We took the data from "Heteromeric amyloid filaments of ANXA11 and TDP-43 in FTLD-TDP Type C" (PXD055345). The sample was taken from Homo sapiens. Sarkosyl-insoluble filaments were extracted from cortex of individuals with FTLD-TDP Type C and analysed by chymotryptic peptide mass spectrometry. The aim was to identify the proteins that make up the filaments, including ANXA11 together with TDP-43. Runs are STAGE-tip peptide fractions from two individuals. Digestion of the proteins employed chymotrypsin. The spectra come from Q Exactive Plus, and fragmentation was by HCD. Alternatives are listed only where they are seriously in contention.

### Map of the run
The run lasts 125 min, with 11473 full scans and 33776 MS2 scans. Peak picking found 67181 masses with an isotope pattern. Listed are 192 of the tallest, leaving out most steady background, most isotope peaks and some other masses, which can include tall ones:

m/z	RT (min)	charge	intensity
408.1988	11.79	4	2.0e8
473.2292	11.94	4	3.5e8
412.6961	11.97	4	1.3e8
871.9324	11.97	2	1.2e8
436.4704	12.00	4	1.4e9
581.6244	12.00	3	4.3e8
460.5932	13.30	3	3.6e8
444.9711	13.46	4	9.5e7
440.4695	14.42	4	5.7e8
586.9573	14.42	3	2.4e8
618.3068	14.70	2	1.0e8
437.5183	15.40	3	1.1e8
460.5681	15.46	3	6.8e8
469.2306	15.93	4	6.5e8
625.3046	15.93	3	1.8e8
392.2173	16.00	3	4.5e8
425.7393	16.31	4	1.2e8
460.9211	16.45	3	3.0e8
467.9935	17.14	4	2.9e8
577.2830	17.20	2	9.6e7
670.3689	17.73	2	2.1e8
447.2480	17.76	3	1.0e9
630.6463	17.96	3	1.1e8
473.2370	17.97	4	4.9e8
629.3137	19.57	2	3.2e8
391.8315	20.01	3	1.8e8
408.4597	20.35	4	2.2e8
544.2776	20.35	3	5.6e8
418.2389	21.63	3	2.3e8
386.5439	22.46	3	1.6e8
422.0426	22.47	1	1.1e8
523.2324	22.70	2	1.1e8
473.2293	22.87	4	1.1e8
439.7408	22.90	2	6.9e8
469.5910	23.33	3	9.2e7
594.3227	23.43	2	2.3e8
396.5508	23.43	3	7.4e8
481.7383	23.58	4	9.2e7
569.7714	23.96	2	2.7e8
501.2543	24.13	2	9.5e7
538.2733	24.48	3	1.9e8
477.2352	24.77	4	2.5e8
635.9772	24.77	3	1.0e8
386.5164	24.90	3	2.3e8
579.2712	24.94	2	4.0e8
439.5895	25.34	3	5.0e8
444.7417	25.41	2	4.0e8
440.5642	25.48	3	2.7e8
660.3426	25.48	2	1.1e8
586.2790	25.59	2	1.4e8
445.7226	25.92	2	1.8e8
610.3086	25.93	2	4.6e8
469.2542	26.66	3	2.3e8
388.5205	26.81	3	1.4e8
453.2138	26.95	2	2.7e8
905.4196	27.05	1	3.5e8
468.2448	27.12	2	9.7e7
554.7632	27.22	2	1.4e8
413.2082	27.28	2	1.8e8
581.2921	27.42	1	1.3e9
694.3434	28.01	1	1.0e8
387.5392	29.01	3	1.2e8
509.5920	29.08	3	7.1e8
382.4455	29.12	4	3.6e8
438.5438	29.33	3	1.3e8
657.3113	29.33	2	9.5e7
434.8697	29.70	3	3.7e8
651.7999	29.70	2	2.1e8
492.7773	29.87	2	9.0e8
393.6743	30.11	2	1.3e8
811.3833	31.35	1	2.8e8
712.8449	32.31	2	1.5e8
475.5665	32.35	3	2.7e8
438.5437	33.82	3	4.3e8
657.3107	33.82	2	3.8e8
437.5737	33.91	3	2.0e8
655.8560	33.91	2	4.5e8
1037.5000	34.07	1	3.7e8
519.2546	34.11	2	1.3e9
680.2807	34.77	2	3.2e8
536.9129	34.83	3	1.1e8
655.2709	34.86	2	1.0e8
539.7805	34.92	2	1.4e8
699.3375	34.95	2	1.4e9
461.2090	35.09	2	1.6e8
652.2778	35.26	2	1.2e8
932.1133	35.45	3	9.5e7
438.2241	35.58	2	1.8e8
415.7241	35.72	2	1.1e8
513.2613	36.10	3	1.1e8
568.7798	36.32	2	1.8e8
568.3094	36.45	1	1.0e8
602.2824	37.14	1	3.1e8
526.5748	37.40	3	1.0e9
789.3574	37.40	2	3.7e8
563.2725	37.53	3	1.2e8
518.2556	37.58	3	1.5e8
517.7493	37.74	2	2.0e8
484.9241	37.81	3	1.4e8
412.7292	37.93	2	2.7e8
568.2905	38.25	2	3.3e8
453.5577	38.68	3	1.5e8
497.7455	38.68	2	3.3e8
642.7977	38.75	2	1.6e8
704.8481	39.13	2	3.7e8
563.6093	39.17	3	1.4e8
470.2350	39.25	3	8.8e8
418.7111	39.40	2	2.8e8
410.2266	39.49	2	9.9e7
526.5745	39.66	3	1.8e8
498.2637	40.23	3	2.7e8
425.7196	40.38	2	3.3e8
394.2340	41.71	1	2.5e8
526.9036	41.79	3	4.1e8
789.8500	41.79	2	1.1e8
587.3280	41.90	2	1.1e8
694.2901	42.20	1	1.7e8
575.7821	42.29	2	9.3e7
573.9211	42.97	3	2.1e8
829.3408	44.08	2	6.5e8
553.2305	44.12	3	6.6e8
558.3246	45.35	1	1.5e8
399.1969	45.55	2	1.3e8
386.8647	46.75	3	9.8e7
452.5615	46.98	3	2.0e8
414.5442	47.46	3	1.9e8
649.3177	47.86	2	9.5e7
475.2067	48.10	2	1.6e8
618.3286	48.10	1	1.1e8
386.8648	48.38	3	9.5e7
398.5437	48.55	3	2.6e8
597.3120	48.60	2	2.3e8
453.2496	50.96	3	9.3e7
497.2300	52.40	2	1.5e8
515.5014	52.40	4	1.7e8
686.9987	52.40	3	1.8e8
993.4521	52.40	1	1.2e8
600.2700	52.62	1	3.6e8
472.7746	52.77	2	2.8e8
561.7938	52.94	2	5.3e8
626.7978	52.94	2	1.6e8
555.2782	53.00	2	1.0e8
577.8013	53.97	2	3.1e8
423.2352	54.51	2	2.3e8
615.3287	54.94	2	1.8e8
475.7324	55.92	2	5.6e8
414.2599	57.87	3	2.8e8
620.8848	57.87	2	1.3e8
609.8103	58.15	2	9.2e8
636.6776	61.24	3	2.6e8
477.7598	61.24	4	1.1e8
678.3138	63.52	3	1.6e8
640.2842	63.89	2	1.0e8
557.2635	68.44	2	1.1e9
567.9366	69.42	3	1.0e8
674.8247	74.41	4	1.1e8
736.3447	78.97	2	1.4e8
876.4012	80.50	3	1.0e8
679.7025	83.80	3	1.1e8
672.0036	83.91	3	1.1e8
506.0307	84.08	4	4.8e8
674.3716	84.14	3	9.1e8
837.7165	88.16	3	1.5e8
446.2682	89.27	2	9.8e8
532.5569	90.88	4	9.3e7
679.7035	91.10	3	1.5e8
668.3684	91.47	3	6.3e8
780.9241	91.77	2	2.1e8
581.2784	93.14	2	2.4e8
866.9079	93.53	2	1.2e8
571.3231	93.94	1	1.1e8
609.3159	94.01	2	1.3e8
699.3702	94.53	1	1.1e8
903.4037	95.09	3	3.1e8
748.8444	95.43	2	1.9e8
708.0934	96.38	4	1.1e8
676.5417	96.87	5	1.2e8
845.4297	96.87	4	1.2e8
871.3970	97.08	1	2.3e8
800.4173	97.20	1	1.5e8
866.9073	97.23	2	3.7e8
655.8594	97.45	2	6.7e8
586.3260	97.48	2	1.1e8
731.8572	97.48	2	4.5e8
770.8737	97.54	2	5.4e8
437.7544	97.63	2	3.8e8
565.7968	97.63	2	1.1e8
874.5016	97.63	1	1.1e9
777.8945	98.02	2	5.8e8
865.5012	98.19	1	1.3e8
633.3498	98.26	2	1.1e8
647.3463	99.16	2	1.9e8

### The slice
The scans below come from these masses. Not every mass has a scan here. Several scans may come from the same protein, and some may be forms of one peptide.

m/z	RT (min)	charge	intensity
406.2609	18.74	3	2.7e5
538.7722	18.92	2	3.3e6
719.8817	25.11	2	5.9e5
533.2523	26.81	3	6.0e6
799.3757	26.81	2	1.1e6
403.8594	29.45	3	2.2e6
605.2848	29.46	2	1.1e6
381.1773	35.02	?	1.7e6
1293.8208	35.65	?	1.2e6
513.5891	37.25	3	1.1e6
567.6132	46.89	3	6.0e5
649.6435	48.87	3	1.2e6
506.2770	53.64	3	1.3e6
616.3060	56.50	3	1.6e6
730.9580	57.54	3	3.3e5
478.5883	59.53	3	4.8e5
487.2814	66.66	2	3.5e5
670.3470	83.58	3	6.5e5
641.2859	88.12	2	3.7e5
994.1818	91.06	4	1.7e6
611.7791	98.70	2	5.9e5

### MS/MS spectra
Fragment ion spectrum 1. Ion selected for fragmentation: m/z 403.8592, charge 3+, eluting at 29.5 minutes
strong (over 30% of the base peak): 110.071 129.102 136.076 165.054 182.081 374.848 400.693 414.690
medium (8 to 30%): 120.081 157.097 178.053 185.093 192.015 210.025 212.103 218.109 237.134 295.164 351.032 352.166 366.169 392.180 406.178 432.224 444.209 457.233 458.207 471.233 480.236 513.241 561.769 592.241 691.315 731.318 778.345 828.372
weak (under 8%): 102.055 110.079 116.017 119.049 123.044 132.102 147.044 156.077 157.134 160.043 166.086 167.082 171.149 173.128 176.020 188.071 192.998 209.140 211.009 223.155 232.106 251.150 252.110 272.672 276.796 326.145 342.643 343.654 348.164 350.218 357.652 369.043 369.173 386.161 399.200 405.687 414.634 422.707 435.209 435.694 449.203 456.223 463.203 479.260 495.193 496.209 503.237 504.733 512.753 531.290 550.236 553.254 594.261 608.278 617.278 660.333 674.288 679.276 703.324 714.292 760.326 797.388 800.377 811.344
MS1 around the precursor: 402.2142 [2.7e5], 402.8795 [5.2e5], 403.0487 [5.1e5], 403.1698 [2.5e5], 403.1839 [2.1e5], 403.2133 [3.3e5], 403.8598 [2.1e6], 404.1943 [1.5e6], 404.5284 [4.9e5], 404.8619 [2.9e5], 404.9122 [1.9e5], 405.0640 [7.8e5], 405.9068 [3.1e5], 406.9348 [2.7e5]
First choice: SPNNHEVHIY - very strong, 99%
Fragment assignments: 110.07 [imm. H], 136.08 [imm. Y], 182.08 [y1], 374.85 [y9³⁺], 157.10 [a2], 691.32 [int(PNNHEV)], 295.16 [y2], 561.77 [y9²⁺], 778.35 [b7], 513.24 [y8²⁺], 458.21 [b8²⁺], 432.22 [y3], 185.09 [b2], 504.73 [y8-NH3²⁺], 660.33 [y5], 102.06 [imm. E], 449.20 [b8-H2O²⁺], 479.26 [int(EVHI)], 679.28 [b6], 399.20 [y6²⁺], 326.15 [int(PNN)], 797.39 [y6], 553.25 [y9-NH3²⁺], 456.22 [y7²⁺], 531.29 [y4], 495.19 [int(NNHE)], 350.22 [int(VHI)], 167.08 [b2-H2O], 503.24 [int(HEVH)], 760.33 [b7-H2O], 463.20 [int(PNNH)], 550.24 [b5]

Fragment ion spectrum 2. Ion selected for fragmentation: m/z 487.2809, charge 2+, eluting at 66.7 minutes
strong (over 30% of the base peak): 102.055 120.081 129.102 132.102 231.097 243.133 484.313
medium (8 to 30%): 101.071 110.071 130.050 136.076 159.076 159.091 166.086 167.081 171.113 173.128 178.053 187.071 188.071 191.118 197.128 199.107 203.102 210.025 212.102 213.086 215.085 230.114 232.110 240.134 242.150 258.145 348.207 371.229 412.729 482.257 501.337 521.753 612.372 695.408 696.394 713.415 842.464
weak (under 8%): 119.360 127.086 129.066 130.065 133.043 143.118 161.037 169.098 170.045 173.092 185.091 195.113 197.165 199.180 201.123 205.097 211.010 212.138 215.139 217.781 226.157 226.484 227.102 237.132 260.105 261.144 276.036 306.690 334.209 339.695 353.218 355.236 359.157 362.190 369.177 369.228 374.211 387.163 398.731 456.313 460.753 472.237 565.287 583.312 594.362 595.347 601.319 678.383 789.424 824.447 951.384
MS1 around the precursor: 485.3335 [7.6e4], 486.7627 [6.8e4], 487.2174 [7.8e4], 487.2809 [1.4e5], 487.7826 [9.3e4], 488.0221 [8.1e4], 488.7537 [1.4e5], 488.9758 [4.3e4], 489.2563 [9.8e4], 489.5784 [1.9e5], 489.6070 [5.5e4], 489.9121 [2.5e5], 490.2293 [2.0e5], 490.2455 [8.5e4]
First choice: KELLQTEL - very strong, 99%
Fragment assignments: 132.10 [y1], 102.06 [imm. E], 243.13 [y2-H2O], 484.31 [b4], 695.41 [b6-H2O], 842.46 [b7], 612.37 [b5], 371.23 [b3], 348.21 [b6-H2O²⁺], 258.15 [b2], 713.42 [b6], 696.39 [b6-NH3], 240.13 [b2-H2O], 101.07 [imm. Q], 412.73 [b7-H2O²⁺], 824.45 [b7-H2O], 595.35 [b5-NH3], 594.36 [b5-H2O], 355.24 [int(LLQ)], 353.22 [b3-H2O], 362.19 [y3], 472.24 [y4-H2O], 306.69 [b5²⁺], 359.16 [int(QTE)], 261.14 [y2]

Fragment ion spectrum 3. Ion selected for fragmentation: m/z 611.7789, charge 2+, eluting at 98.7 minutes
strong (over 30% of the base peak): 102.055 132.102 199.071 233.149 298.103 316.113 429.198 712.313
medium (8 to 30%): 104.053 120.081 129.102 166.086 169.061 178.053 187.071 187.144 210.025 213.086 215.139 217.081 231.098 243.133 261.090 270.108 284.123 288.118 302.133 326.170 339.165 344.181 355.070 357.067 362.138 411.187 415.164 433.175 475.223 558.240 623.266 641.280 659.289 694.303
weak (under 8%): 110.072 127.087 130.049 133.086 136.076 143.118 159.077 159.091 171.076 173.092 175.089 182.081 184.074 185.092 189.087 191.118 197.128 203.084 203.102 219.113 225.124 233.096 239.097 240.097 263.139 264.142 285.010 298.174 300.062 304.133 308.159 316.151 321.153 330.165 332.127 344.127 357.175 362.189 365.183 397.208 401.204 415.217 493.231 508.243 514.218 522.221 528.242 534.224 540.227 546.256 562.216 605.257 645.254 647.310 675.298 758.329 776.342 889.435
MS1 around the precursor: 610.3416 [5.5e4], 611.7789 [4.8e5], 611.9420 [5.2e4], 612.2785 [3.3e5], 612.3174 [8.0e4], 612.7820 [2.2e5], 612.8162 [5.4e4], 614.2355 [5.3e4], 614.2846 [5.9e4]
First choice: (ac)-GSELETAMETL - very strong, 99%
Fragment assignments: 298.10 [b3-H2O], 316.11 [b3], 233.15 [y2], 132.10 [y1], 429.20 [b4], 102.06 [imm. E], 199.07 [int(SE-H2O)], 712.31 [b7-H2O], 641.28 [b6-H2O], 187.07 [b2], 169.06 [b2-H2O], 558.24 [b5], 215.14 [y2-H2O], 104.05 [imm. M], 261.09 [int(ME)], 344.18 [y3-H2O], 243.13 [int(EL)], 433.18 [int(ETAM)], 217.08 [int(SE)], 302.13 [int(ETA)], 475.22 [y4-H2O], 284.12 [int(ETA-H2O)], 213.09 [int(ET-H2O)], 231.10 [int(ET)], 362.14 [int(MET)], 411.19 [b4-H2O], 288.12 [a3], 659.29 [b6], 540.23 [b5-H2O], 546.26 [y5-H2O], 203.08 [int(AM)], 304.13 [int(TAM)], 776.34 [y7-H2O], 401.20 [a4], 173.09 [int(TA)], 344.13 [int(MET-H2O)], 159.08 [a2], 889.44 [y8-H2O], 362.19 [y3], 175.09 [int(AM-CO)], 493.23 [y4], 189.09 [int(SE-CO)], 332.13 [int(AME)], 330.17 [int(SEL)], 647.31 [y6-H2O], 233.10 [int(ME-CO)], 415.22 [int(LETA)], 225.12 [int(EL-H2O)], 203.10 [int(ET-CO)]

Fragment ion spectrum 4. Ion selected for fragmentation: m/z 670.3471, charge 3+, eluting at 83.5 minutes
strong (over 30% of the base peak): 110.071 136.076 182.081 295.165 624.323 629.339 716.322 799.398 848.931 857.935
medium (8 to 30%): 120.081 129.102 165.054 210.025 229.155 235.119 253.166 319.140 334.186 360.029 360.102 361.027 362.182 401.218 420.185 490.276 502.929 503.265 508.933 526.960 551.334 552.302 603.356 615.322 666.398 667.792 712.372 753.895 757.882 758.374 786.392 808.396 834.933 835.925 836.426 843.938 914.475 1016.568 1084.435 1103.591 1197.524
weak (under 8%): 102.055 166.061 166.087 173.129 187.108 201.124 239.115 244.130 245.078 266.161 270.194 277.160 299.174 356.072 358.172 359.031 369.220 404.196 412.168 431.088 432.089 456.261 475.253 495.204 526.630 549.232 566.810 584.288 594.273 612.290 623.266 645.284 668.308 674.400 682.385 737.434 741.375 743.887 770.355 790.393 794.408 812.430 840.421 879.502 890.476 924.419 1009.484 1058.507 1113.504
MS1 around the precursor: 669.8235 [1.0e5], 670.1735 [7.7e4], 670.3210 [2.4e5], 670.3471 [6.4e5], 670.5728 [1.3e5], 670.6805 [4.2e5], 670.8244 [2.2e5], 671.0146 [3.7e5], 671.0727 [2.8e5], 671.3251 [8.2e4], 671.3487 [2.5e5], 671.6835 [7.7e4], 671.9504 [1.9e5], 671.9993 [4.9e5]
First choice: RLEGPLAAAHSPGPC(cam)TVLY - very strong, 99%
Fragment assignments: 799.40 [b16-H2O²⁺], 629.34 [b13²⁺], 110.07 [imm. H], 182.08 [y1], 295.17 [y2], 848.93 [b17-H2O²⁺], 857.94 [b17²⁺], 136.08 [imm. Y], 808.40 [b16²⁺], 1103.59 [b11], 757.88 [b15²⁺], 1016.57 [b10], 552.30 [b11²⁺], 253.17 [b2-NH3], 914.48 [b18²⁺], 666.40 [b6], 737.43 [b7], 270.19 [b2], 201.12 [int(TV)], 879.50 [b9], 277.16 [b5²⁺], 412.17 [int(PGPC(cam))], 456.26 [b4], 102.06 [imm. E], 369.22 [b7²⁺], 173.13 [int(TV-CO)]

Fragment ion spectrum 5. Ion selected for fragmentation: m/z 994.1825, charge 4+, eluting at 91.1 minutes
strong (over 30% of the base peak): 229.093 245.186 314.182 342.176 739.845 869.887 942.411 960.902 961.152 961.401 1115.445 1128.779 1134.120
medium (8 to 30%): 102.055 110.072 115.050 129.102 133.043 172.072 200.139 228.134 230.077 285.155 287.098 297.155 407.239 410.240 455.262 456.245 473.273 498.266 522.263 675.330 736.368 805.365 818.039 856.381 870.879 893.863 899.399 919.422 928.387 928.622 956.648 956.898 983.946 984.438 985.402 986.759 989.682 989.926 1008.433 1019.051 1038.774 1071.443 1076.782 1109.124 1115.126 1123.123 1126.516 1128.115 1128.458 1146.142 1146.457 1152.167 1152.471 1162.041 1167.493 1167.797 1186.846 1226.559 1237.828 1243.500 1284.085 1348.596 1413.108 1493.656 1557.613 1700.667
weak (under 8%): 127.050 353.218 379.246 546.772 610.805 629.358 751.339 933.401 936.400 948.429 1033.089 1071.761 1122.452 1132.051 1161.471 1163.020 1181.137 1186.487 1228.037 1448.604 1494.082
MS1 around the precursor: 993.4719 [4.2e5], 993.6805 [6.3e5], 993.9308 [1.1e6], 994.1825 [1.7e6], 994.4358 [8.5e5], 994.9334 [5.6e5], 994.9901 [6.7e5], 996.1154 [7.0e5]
First choice: VGIHDVDRAEQEEMEVEERAEDEEC(cam)ENDGVGGNLL with an M+2 precursor - moderate, 70%; VGIHDVDRAEQEEMEVEERAEDEEC(cam)EN(deam)DGVGGNLL with an M+1 precursor - very weak, 25%
A deamidated peptide is hard to tell from a heavier isotope of the unmodified one.
Fragment assignments, taking the likeliest candidate: 342.18 [int(GGNL)], 229.09 [int(GGN)], 1134.12 [b29³⁺], 869.89 [b15²⁺], 245.19 [y2], 942.41 [b24³⁺], 739.85 [b13²⁺], 1413.11 [b24²⁺], 1115.13 [b28³⁺], 456.25 [y5-NH3], 1226.56 [b21²⁺], 856.38 [b22³⁺], 899.40 [b23³⁺], 1284.09 [b22²⁺], 919.42 [b16²⁺], 473.27 [y5], 818.04 [b21³⁺], 1348.60 [b23²⁺], 129.10 [a2], 805.37 [b14²⁺], 407.24 [b4], 285.16 [int(GNL)], 1076.78 [b27³⁺], 675.33 [b12²⁺], 1038.77 [b26³⁺], 133.04 [imm. C(cam)], 1162.04 [b20²⁺], 1126.52 [b19²⁺], 1700.67 [b29²⁺], 983.95 [b17²⁺], 102.06 [imm. E], 522.26 [b5], 287.10 [int(NDG)], 110.07 [imm. H], 736.37 [b7], 546.77 [b10²⁺], 610.81 [b11²⁺], 751.34 [b19³⁺], 379.25 [a4], 629.36 [y7]

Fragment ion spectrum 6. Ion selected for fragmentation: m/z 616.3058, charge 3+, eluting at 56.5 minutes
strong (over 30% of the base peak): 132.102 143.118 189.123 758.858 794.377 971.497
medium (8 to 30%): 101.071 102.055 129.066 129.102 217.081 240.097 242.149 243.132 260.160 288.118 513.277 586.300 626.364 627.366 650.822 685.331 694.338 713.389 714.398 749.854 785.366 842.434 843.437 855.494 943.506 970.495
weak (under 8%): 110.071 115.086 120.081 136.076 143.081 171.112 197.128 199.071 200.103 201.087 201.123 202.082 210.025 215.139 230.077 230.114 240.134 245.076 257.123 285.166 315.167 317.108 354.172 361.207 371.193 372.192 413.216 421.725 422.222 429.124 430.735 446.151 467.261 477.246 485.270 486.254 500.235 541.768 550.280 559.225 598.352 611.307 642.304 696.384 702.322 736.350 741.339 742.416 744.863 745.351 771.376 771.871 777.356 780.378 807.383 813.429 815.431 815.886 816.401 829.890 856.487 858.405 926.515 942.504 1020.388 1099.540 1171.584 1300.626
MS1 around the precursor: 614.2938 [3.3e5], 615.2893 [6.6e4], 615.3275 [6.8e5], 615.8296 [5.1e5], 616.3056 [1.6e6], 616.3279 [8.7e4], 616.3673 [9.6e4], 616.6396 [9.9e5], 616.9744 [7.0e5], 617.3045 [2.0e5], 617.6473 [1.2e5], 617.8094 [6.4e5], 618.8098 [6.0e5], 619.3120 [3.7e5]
First choice: KEGGKELLSNDESEAAGL - very strong, 99%
Fragment assignments: 189.12 [y2], 132.10 [y1], 758.86 [b14²⁺], 794.38 [b15²⁺], 260.16 [y3], 242.15 [y3-H2O], 243.13 [int(EL)], 694.34 [b13²⁺], 685.33 [b13-H2O²⁺], 749.85 [b14-H2O²⁺], 650.82 [b12²⁺], 102.06 [imm. E], 855.49 [b8], 586.30 [b11²⁺], 101.07 [int(AG-CO)], 129.07 [int(AG)], 217.08 [int(ES)], 785.37 [b15-H2O²⁺], 288.12 [int(SEA)], 317.11 [int(SND)], 829.89 [b16²⁺], 858.41 [b17²⁺], 171.11 [y2-H2O], 199.07 [int(ES-H2O)], 215.14 [int(EL-CO)], 240.13 [b2-H2O], 143.08 [int(AA)], 1300.63 [b12], 446.15 [int(SNDE)], 230.08 [int(ND)], 202.08 [int(SN)], 115.09 [int(AA-CO)], 201.12 [int(LS)], 201.09 [int(EA)], 200.10 [int(AAG)], 611.31 [b6-H2O], 245.08 [int(DE)], 642.30 [b12-NH3²⁺], 315.17 [b3], 1171.58 [b11]

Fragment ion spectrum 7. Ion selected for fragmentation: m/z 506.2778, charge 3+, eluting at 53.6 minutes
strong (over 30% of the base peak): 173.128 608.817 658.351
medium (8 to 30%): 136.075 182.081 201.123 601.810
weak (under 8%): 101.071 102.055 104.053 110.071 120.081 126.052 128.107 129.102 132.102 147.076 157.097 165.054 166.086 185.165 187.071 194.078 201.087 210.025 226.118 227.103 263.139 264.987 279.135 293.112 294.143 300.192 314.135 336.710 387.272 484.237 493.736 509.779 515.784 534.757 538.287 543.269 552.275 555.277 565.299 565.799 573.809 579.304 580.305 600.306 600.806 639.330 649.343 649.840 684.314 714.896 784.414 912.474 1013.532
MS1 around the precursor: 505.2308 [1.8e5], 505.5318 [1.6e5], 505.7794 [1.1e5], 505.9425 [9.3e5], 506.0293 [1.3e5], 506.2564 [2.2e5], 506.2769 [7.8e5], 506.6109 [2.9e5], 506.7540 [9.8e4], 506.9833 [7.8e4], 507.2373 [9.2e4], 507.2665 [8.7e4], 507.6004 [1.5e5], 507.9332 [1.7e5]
First choice: SLVGETQERERVL with an M+1 precursor - very strong, 99%
Fragment assignments: 658.35 [y11²⁺], 173.13 [a2], 608.82 [y10²⁺], 201.12 [b2], 515.78 [y8²⁺], 129.10 [int(VG-CO)], 132.10 [y1], 580.31 [y9²⁺], 649.84 [y11-NH3²⁺], 102.06 [imm. E], 157.10 [int(VG)], 387.27 [y3], 101.07 [imm. Q], 600.81 [y10-NH3²⁺ isotope], 336.71 [y5²⁺], 300.19 [b3], 649.34 [y11-H2O²⁺], 187.07 [int(GE)], 600.31 [y10-NH3²⁺], 714.90 [y12²⁺], 1013.53 [y8-NH3]

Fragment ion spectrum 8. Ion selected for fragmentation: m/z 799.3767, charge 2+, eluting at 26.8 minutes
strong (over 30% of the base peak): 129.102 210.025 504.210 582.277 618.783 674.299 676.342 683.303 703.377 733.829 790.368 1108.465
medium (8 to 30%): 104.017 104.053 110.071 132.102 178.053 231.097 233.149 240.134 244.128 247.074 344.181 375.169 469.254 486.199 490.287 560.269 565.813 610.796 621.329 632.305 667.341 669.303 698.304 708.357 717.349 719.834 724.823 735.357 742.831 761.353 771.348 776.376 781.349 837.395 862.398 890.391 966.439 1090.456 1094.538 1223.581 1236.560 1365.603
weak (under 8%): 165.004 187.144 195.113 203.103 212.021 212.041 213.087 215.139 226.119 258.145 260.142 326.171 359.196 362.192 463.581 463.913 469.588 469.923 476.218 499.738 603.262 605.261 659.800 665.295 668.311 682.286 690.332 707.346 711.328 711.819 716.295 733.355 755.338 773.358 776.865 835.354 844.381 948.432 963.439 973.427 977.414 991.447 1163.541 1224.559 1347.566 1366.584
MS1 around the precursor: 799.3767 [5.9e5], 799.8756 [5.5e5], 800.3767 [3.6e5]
First choice: MDKEKEESMKETL - very strong, 99%
Fragment assignments: 683.30 [b11²⁺], 733.83 [b12²⁺], 674.30 [b11-H2O²⁺], 790.37 [p-H2O²⁺], 676.34 [y11²⁺], 504.21 [b4], 618.78 [b10²⁺], 1108.47 [b9], 724.82 [b12-H2O²⁺], 490.29 [y4], 233.15 [y2], 1094.54 [y9], 1236.56 [b10], 966.44 [y8], 890.39 [b7], 708.36 [y6], 486.20 [b4-H2O], 1223.58 [y10], 240.13 [int(KE-H2O)], 132.10 [y1], 344.18 [y3-H2O], 104.05 [imm. M], 244.13 [int(DK)], 632.31 [b5], 375.17 [b3], 862.40 [a7], 231.10 [int(ET)], 761.35 [b6], 837.40 [y7], 1090.46 [b9-H2O], 247.07 [b2], 1365.60 [b11], 621.33 [y5], 667.34 [y11-H2O²⁺], 977.41 [b8], 476.22 [a4], 258.15 [int(KE)], 362.19 [y3], 213.09 [int(ET-H2O)], 733.36 [a6], 260.14 [int(MK)], 948.43 [y8-H2O], 215.14 [y2-H2O], 203.10 [int(ET-CO)]

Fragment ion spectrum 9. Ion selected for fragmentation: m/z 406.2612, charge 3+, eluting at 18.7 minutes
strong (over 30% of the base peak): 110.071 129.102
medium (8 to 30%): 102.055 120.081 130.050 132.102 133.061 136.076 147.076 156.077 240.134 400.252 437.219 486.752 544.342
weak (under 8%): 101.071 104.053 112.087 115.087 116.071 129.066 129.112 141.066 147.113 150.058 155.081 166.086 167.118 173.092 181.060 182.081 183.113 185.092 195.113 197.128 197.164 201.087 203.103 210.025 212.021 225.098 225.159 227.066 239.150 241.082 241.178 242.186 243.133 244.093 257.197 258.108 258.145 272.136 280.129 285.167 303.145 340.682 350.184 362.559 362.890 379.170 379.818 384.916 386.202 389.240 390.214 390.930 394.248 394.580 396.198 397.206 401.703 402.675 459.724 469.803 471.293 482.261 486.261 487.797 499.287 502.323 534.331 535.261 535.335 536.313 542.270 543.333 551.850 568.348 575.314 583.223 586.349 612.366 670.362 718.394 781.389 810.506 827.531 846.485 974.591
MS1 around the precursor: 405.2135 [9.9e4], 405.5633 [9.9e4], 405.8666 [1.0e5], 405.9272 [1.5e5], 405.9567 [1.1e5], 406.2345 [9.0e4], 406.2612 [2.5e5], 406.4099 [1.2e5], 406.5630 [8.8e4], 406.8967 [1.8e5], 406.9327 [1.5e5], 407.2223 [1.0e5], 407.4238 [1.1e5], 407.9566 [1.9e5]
First choice: KLKKSELKEL with an M+1 precursor - strong, 90%
Fragment assignments: 400.25 [p-NH3³⁺], 132.10 [y1], 102.06 [imm. E], 544.34 [y9²⁺], 242.19 [b2], 243.13 [y2-H2O], 487.80 [y8²⁺], 846.49 [y7], 469.80 [b8-NH3²⁺], 389.24 [y3], 718.39 [y6], 535.34 [y9-H2O²⁺], 502.32 [y4], 534.33 [b9-NH3²⁺], 810.51 [b7-NH3], 827.53 [b7], 225.16 [b2-NH3], 974.59 [y8], 241.18 [b4-NH3²⁺]

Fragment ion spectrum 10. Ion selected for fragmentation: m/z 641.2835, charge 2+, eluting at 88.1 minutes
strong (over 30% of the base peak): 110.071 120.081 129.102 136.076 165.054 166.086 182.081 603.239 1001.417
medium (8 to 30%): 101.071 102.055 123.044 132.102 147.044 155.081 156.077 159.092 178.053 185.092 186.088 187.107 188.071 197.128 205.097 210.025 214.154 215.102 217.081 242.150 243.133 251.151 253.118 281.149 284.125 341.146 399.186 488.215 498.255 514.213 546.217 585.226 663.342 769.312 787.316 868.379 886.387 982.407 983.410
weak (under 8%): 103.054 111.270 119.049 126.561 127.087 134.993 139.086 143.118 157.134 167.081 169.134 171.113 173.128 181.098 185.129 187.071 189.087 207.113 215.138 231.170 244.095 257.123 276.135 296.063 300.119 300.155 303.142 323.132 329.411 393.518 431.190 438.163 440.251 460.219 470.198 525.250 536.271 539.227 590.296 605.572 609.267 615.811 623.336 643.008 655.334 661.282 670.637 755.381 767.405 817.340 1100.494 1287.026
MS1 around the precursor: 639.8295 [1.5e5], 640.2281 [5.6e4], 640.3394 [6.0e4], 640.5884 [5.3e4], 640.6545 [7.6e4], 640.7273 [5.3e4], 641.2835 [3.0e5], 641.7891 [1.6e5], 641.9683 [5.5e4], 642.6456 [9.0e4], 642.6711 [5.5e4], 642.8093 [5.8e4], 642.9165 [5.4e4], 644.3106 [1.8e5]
First choice: GPGEFDPSVDVY - very strong, 99%
Fragment assignments: 182.08 [y1], 136.08 [imm. Y], 1001.42 [b10], 120.08 [imm. F], 603.24 [b6], 399.19 [int(DPSV)], 102.06 [imm. E], 787.32 [b8], 546.22 [int(PGEFD)], 341.15 [b4], 886.39 [b9], 983.41 [b10-H2O], 155.08 [b2], 769.31 [b8-H2O], 281.15 [y2], 488.22 [b5], 284.13 [int(PGE)], 498.26 [int(PSVDV)], 585.23 [b6-H2O], 868.38 [b9-H2O], 323.13 [b4-H2O], 470.20 [b5-H2O], 127.09 [a2], 300.12 [int(DPS)], 1100.49 [b11], 431.19 [int(PGEF)], 460.22 [a5]

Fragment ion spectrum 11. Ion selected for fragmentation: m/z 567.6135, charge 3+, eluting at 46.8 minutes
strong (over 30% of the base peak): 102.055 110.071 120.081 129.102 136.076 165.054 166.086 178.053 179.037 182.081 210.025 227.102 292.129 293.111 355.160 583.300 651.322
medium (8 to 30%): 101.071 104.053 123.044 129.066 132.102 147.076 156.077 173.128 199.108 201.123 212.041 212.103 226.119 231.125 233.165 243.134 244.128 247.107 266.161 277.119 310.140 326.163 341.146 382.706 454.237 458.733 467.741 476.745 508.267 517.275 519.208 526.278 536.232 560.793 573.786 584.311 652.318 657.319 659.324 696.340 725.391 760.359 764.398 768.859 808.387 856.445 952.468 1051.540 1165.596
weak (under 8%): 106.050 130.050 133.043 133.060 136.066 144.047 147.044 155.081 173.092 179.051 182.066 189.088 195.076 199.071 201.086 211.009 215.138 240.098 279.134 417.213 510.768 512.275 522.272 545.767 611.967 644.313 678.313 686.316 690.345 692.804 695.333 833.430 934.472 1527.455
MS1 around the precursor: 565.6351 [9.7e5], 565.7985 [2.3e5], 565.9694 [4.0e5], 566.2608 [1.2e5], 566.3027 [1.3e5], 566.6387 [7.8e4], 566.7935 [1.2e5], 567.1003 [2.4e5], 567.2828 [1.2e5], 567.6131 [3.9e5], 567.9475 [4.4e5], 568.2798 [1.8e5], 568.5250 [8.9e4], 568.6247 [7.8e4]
First choice: KHGAGAEISTVNPEQY - very strong, 99%
Fragment assignments: 182.08 [y1], 136.08 [imm. Y], 292.13 [y2-H2O], 293.11 [y2-NH3], 355.16 [int(PEQ)], 102.06 [imm. E], 583.30 [b12²⁺], 110.07 [imm. H], 651.32 [b7], 517.28 [b11-H2O²⁺], 1165.60 [b12], 101.07 [imm. Q], 476.75 [b10²⁺], 467.74 [b10-H2O²⁺], 310.14 [y2], 526.28 [b11²⁺], 536.23 [y4], 764.40 [b8], 326.16 [b7²⁺], 952.47 [b10], 696.34 [b14²⁺], 1051.54 [b11], 341.15 [int(NPE)], 266.16 [b2], 382.71 [b8²⁺], 519.21 [y4-NH3], 522.27 [b6], 934.47 [b10-H2O], 417.21 [b9-H2O²⁺], 833.43 [b9-H2O]

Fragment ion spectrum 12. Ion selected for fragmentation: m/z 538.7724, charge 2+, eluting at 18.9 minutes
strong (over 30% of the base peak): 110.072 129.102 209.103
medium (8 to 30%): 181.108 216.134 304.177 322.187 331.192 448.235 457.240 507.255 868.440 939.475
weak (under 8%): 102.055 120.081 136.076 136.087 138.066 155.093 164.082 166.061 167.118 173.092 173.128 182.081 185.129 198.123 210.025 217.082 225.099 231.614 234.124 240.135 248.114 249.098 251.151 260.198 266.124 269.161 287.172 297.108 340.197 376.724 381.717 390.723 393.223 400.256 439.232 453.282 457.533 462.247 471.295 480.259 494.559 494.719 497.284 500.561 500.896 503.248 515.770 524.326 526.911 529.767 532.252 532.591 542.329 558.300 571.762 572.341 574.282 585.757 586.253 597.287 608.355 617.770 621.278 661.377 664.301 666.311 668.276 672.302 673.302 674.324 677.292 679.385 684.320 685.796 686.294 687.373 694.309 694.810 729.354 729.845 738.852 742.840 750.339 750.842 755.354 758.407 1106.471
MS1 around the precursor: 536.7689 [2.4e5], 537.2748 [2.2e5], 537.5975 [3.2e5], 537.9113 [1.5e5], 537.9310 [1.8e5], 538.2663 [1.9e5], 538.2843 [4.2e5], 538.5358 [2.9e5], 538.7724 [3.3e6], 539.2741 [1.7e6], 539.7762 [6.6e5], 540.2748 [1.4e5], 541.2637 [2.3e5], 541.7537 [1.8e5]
First choice: HALASKATDY - very strong, 99%
Fragment assignments: 110.07 [imm. H], 209.10 [b2], 181.11 [a2], 448.24 [b9²⁺], 868.44 [y8], 304.18 [b3-H2O], 216.13 [int(SK)], 939.48 [y9], 322.19 [b3], 331.19 [b7-H2O²⁺], 393.22 [b4], 182.08 [y1], 217.08 [int(TD)], 297.11 [y2], 755.35 [y7], 684.32 [y6], 529.77 [p-H2O²⁺], 340.20 [b7²⁺], 381.72 [b8-H2O²⁺], 661.38 [b7-H2O], 136.08 [imm. Y], 439.23 [b9-H2O²⁺], 597.29 [y5], 390.72 [b8²⁺], 480.26 [b5], 462.25 [b5-H2O], 287.17 [int(ASK)], 198.12 [int(SK-H2O)], 173.09 [int(AT)], 608.36 [b6], 185.13 [int(AL)], 269.16 [int(ASK-H2O)], 400.26 [int(LASK)], 679.39 [b7], 666.31 [y6-H2O]

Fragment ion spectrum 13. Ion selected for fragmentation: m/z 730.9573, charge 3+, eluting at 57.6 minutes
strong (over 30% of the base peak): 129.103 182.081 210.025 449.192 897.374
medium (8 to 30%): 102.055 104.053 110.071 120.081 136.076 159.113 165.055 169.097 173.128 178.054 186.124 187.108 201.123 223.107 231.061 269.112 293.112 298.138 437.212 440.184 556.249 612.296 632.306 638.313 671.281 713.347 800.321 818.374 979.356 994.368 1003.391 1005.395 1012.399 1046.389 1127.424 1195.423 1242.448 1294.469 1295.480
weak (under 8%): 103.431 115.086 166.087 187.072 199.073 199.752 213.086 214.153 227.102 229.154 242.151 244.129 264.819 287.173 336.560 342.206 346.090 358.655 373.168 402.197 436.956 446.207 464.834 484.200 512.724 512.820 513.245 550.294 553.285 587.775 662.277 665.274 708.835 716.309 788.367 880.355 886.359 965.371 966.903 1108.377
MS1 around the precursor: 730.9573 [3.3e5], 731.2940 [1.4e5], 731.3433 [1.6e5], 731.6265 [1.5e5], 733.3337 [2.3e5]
First choice: VSEGKMEGMDDDPEDRMSY - very strong, 99%
Fragment assignments: 897.37 [y7], 449.19 [y7²⁺], 182.08 [y1], 136.08 [imm. Y], 159.11 [a2], 671.28 [y5], 187.11 [b2], 1046.39 [y18²⁺], 800.32 [y6], 102.06 [imm. E], 186.12 [int(GK)], 269.11 [y2], 1127.42 [y9], 632.31 [b6], 1242.45 [y10], 298.14 [b3-H2O], 1012.40 [y8], 556.25 [y4], 1295.48 [b12 isotope], 1294.47 [b12], 104.05 [imm. M], 818.37 [b8], 994.37 [y17-NH3²⁺], 169.10 [b2-H2O], 1005.40 [b18²⁺], 231.06 [int(DD)], 440.18 [y7-H2O²⁺], 880.36 [y7-NH3], 213.09 [int(DP)], 227.10 [int(PE)], 373.17 [b4], 402.20 [int(SEGK)], 346.09 [int(DDD)], 187.07 [int(EG)], 446.21 [int(EGKM)]

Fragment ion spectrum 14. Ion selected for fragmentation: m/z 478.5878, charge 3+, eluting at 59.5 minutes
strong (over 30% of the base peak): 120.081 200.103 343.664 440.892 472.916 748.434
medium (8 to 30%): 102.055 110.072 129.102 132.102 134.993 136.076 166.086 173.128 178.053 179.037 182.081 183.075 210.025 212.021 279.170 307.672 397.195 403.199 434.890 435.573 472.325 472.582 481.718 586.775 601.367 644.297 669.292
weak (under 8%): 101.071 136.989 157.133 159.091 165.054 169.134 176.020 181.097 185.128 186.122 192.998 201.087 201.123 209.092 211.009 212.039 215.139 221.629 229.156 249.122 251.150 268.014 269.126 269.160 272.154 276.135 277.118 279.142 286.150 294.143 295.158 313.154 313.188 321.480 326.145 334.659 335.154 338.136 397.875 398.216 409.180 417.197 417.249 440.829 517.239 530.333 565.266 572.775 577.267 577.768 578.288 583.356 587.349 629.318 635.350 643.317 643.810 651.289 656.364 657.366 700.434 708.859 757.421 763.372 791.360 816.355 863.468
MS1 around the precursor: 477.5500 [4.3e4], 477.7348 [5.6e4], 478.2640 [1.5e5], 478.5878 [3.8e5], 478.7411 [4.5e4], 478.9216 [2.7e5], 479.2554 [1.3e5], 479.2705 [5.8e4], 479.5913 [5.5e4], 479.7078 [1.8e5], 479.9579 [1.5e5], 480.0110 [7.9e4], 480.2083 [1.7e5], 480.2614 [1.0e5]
First choice: ERREDFEARLL - very strong, 99%
Fragment assignments: 343.66 [b5²⁺], 120.08 [imm. F], 748.43 [y6], 472.92 [p-NH3³⁺], 472.58 [p-H2O³⁺], 472.33 [y4], 435.57 [y10³⁺], 601.37 [y5], 586.78 [b9-NH3²⁺], 132.10 [y1], 183.08 [int(EA-H2O)], 102.06 [a1], 481.72 [b7²⁺], 669.29 [b5-NH3], 334.66 [b5-H2O²⁺], 286.15 [b2], 583.36 [y5-H2O], 335.15 [b5-NH3²⁺], 221.63 [b3²⁺], 643.32 [b10-NH3²⁺], 277.12 [int(FE)], 816.36 [b6-NH3], 517.24 [b8²⁺], 863.47 [y7], 201.09 [int(EA)], 417.20 [b6²⁺], 249.12 [int(FE-CO)], 269.13 [b2-NH3]

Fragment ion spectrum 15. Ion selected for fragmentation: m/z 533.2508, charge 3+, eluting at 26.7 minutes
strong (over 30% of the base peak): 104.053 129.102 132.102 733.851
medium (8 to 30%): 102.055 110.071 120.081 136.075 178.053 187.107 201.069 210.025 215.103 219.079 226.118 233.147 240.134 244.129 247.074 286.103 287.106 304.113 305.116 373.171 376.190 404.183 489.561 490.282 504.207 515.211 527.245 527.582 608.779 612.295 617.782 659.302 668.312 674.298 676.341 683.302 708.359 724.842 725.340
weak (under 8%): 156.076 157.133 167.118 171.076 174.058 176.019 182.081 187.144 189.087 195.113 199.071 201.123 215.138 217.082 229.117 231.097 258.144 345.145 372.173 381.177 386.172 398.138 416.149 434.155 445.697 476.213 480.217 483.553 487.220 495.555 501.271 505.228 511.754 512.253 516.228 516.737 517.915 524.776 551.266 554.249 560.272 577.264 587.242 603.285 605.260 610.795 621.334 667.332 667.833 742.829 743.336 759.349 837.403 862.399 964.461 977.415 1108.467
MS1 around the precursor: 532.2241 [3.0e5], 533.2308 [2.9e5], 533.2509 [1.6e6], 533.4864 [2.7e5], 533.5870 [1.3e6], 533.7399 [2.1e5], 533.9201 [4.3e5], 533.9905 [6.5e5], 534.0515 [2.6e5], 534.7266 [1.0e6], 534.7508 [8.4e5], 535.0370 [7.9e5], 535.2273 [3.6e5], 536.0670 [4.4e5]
Same neutral mass as scan 8, at another charge and at about the same time. Shared peaks include scan 8's b11²⁺, y1, y2, y4, y5, y6, y7 and y11²⁺.
First choice: MDKEKEESMKETL - very strong, 99%
Fragment assignments: 104.05 [imm. M], 733.85 [y12²⁺], 132.10 [y1], 233.15 [y2], 676.34 [y11²⁺], 247.07 [b2], 219.08 [a2], 708.36 [y6], 725.34 [y12-NH3²⁺], 102.06 [imm. E], 527.58 [p-NH3³⁺], 724.84 [y12-H2O²⁺], 490.28 [y4], 683.30 [b11²⁺], 674.30 [b11-H2O²⁺], 527.25 [p-H2O³⁺], 504.21 [b4], 373.17 [int(DKE)], 612.30 [y10²⁺], 837.40 [y7], 215.14 [y2-H2O], 603.29 [y10-H2O²⁺], 743.34 [b6-H2O], 480.22 [b8-H2O²⁺], 476.21 [a4], 977.42 [b8], 445.70 [b7²⁺], 372.17 [b6-H2O²⁺], 621.33 [y5], 667.83 [y11-NH3²⁺], 667.33 [y11-H2O²⁺], 516.23 [int(EKEE)], 1108.47 [b9], 381.18 [b6²⁺]

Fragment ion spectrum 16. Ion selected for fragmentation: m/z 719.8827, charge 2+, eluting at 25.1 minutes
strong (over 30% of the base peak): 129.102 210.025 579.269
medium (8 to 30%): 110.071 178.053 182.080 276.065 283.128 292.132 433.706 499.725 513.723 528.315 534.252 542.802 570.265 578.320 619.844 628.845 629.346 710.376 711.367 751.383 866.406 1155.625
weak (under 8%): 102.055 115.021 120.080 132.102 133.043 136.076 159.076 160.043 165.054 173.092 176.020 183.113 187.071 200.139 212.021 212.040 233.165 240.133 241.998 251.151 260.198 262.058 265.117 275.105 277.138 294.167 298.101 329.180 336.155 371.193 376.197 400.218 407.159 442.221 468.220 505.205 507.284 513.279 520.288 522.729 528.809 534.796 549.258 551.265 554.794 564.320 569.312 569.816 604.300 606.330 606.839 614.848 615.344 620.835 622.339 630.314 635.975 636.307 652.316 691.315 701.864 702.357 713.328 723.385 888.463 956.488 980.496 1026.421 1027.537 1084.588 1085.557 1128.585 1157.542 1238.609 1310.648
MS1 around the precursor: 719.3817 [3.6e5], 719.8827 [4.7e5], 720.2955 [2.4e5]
First choice: KAEAKKLEDAATY with an M+1 precursor - very strong, 99%
Fragment assignments: 629.35 [b12²⁺ isotope], 283.13 [y2], 628.85 [b12²⁺], 578.32 [b11²⁺], 182.08 [y1], 710.38 [p-H2O²⁺], 1155.63 [b11], 619.84 [b12-H2O²⁺], 528.32 [b5], 542.80 [b10²⁺], 400.22 [b4], 136.08 [imm. Y], 200.14 [b2], 329.18 [b3], 569.82 [b11-H2O²⁺ isotope], 1084.59 [b10], 265.12 [y2-H2O], 1238.61 [y11], 507.28 [b9²⁺], 336.16 [y3-H2O], 569.31 [b11-H2O²⁺], 102.06 [imm. E], 183.11 [b2-NH3]

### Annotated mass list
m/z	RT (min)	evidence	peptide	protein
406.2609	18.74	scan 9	KLKKSELKEL with an M+1 precursor	-
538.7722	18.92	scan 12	HALASKATDY	PSD3
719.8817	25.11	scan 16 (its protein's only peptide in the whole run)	KAEAKKLEDAATY with an M+1 precursor	DOCK1 (rests on one peptide)
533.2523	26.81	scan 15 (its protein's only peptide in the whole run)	MDKEKEESMKETL	DHRS4 (or a close relative) (rests on one peptide)
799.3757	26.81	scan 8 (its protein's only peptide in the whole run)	MDKEKEESMKETL	DHRS4 (or a close relative) (rests on one peptide)
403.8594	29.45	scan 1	SPNNHEVHIY	ARPC1A
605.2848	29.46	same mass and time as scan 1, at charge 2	SPNNHEVHIY	ARPC1A
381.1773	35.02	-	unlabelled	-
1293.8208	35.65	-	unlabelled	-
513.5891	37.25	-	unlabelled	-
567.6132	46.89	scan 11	KHGAGAEISTVNPEQY	PIP4K2B (or a close relative)
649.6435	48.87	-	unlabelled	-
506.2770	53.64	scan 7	SLVGETQERERVL with an M+1 precursor	PSD3
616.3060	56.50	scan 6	KEGGKELLSNDESEAAGL	PSD3
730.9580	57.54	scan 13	VSEGKMEGMDDDPEDRMSY	TJP2
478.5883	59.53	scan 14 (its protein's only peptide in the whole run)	ERREDFEARLL	DOCK1 (rests on one peptide)
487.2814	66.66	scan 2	KELLQTEL	S100A1
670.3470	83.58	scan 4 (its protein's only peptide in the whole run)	RLEGPLAAAHSPGPC(cam)TVLY	ASPDH (rests on one peptide)
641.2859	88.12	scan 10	GPGEFDPSVDVY	PIP4K2B
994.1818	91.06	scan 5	VGIHDVDRAEQEEMEVEERAEDEEC(cam)ENDGVGGNLL with an M+2 precursor (uncertain)	PIP4K2B
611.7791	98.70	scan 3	(ac)-GSELETAMETL	S100A1

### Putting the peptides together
- Scans 2 and 3: 2 peptides of Protein S100-A1 (S100A1, P23297). These scans cover residues 2-12 and 35-42 of its 94 residues.
- Scans 5, 10 and 11: 3 peptides of Phosphatidylinositol 5-phosphate 4-kinase type-2 beta (PIP4K2B, P78356). These scans cover residues 283-317, 338-349 and 388-403 of its 416 residues. 1 of the peptides could also come from a close relative.
- Scans 6, 7 and 12: 3 peptides of PH and SEC7 domain-containing protein 3 (PSD3, Q9NYI0). These scans cover residues 644-656, 850-859 and 989-1006 of its 1048 residues.
- Scans 14 and 16: 2 peptides of Dedicator of cytokinesis protein 1 (DOCK1, Q14185). These scans cover residues 555-567 and 1365-1375 of its 1865 residues.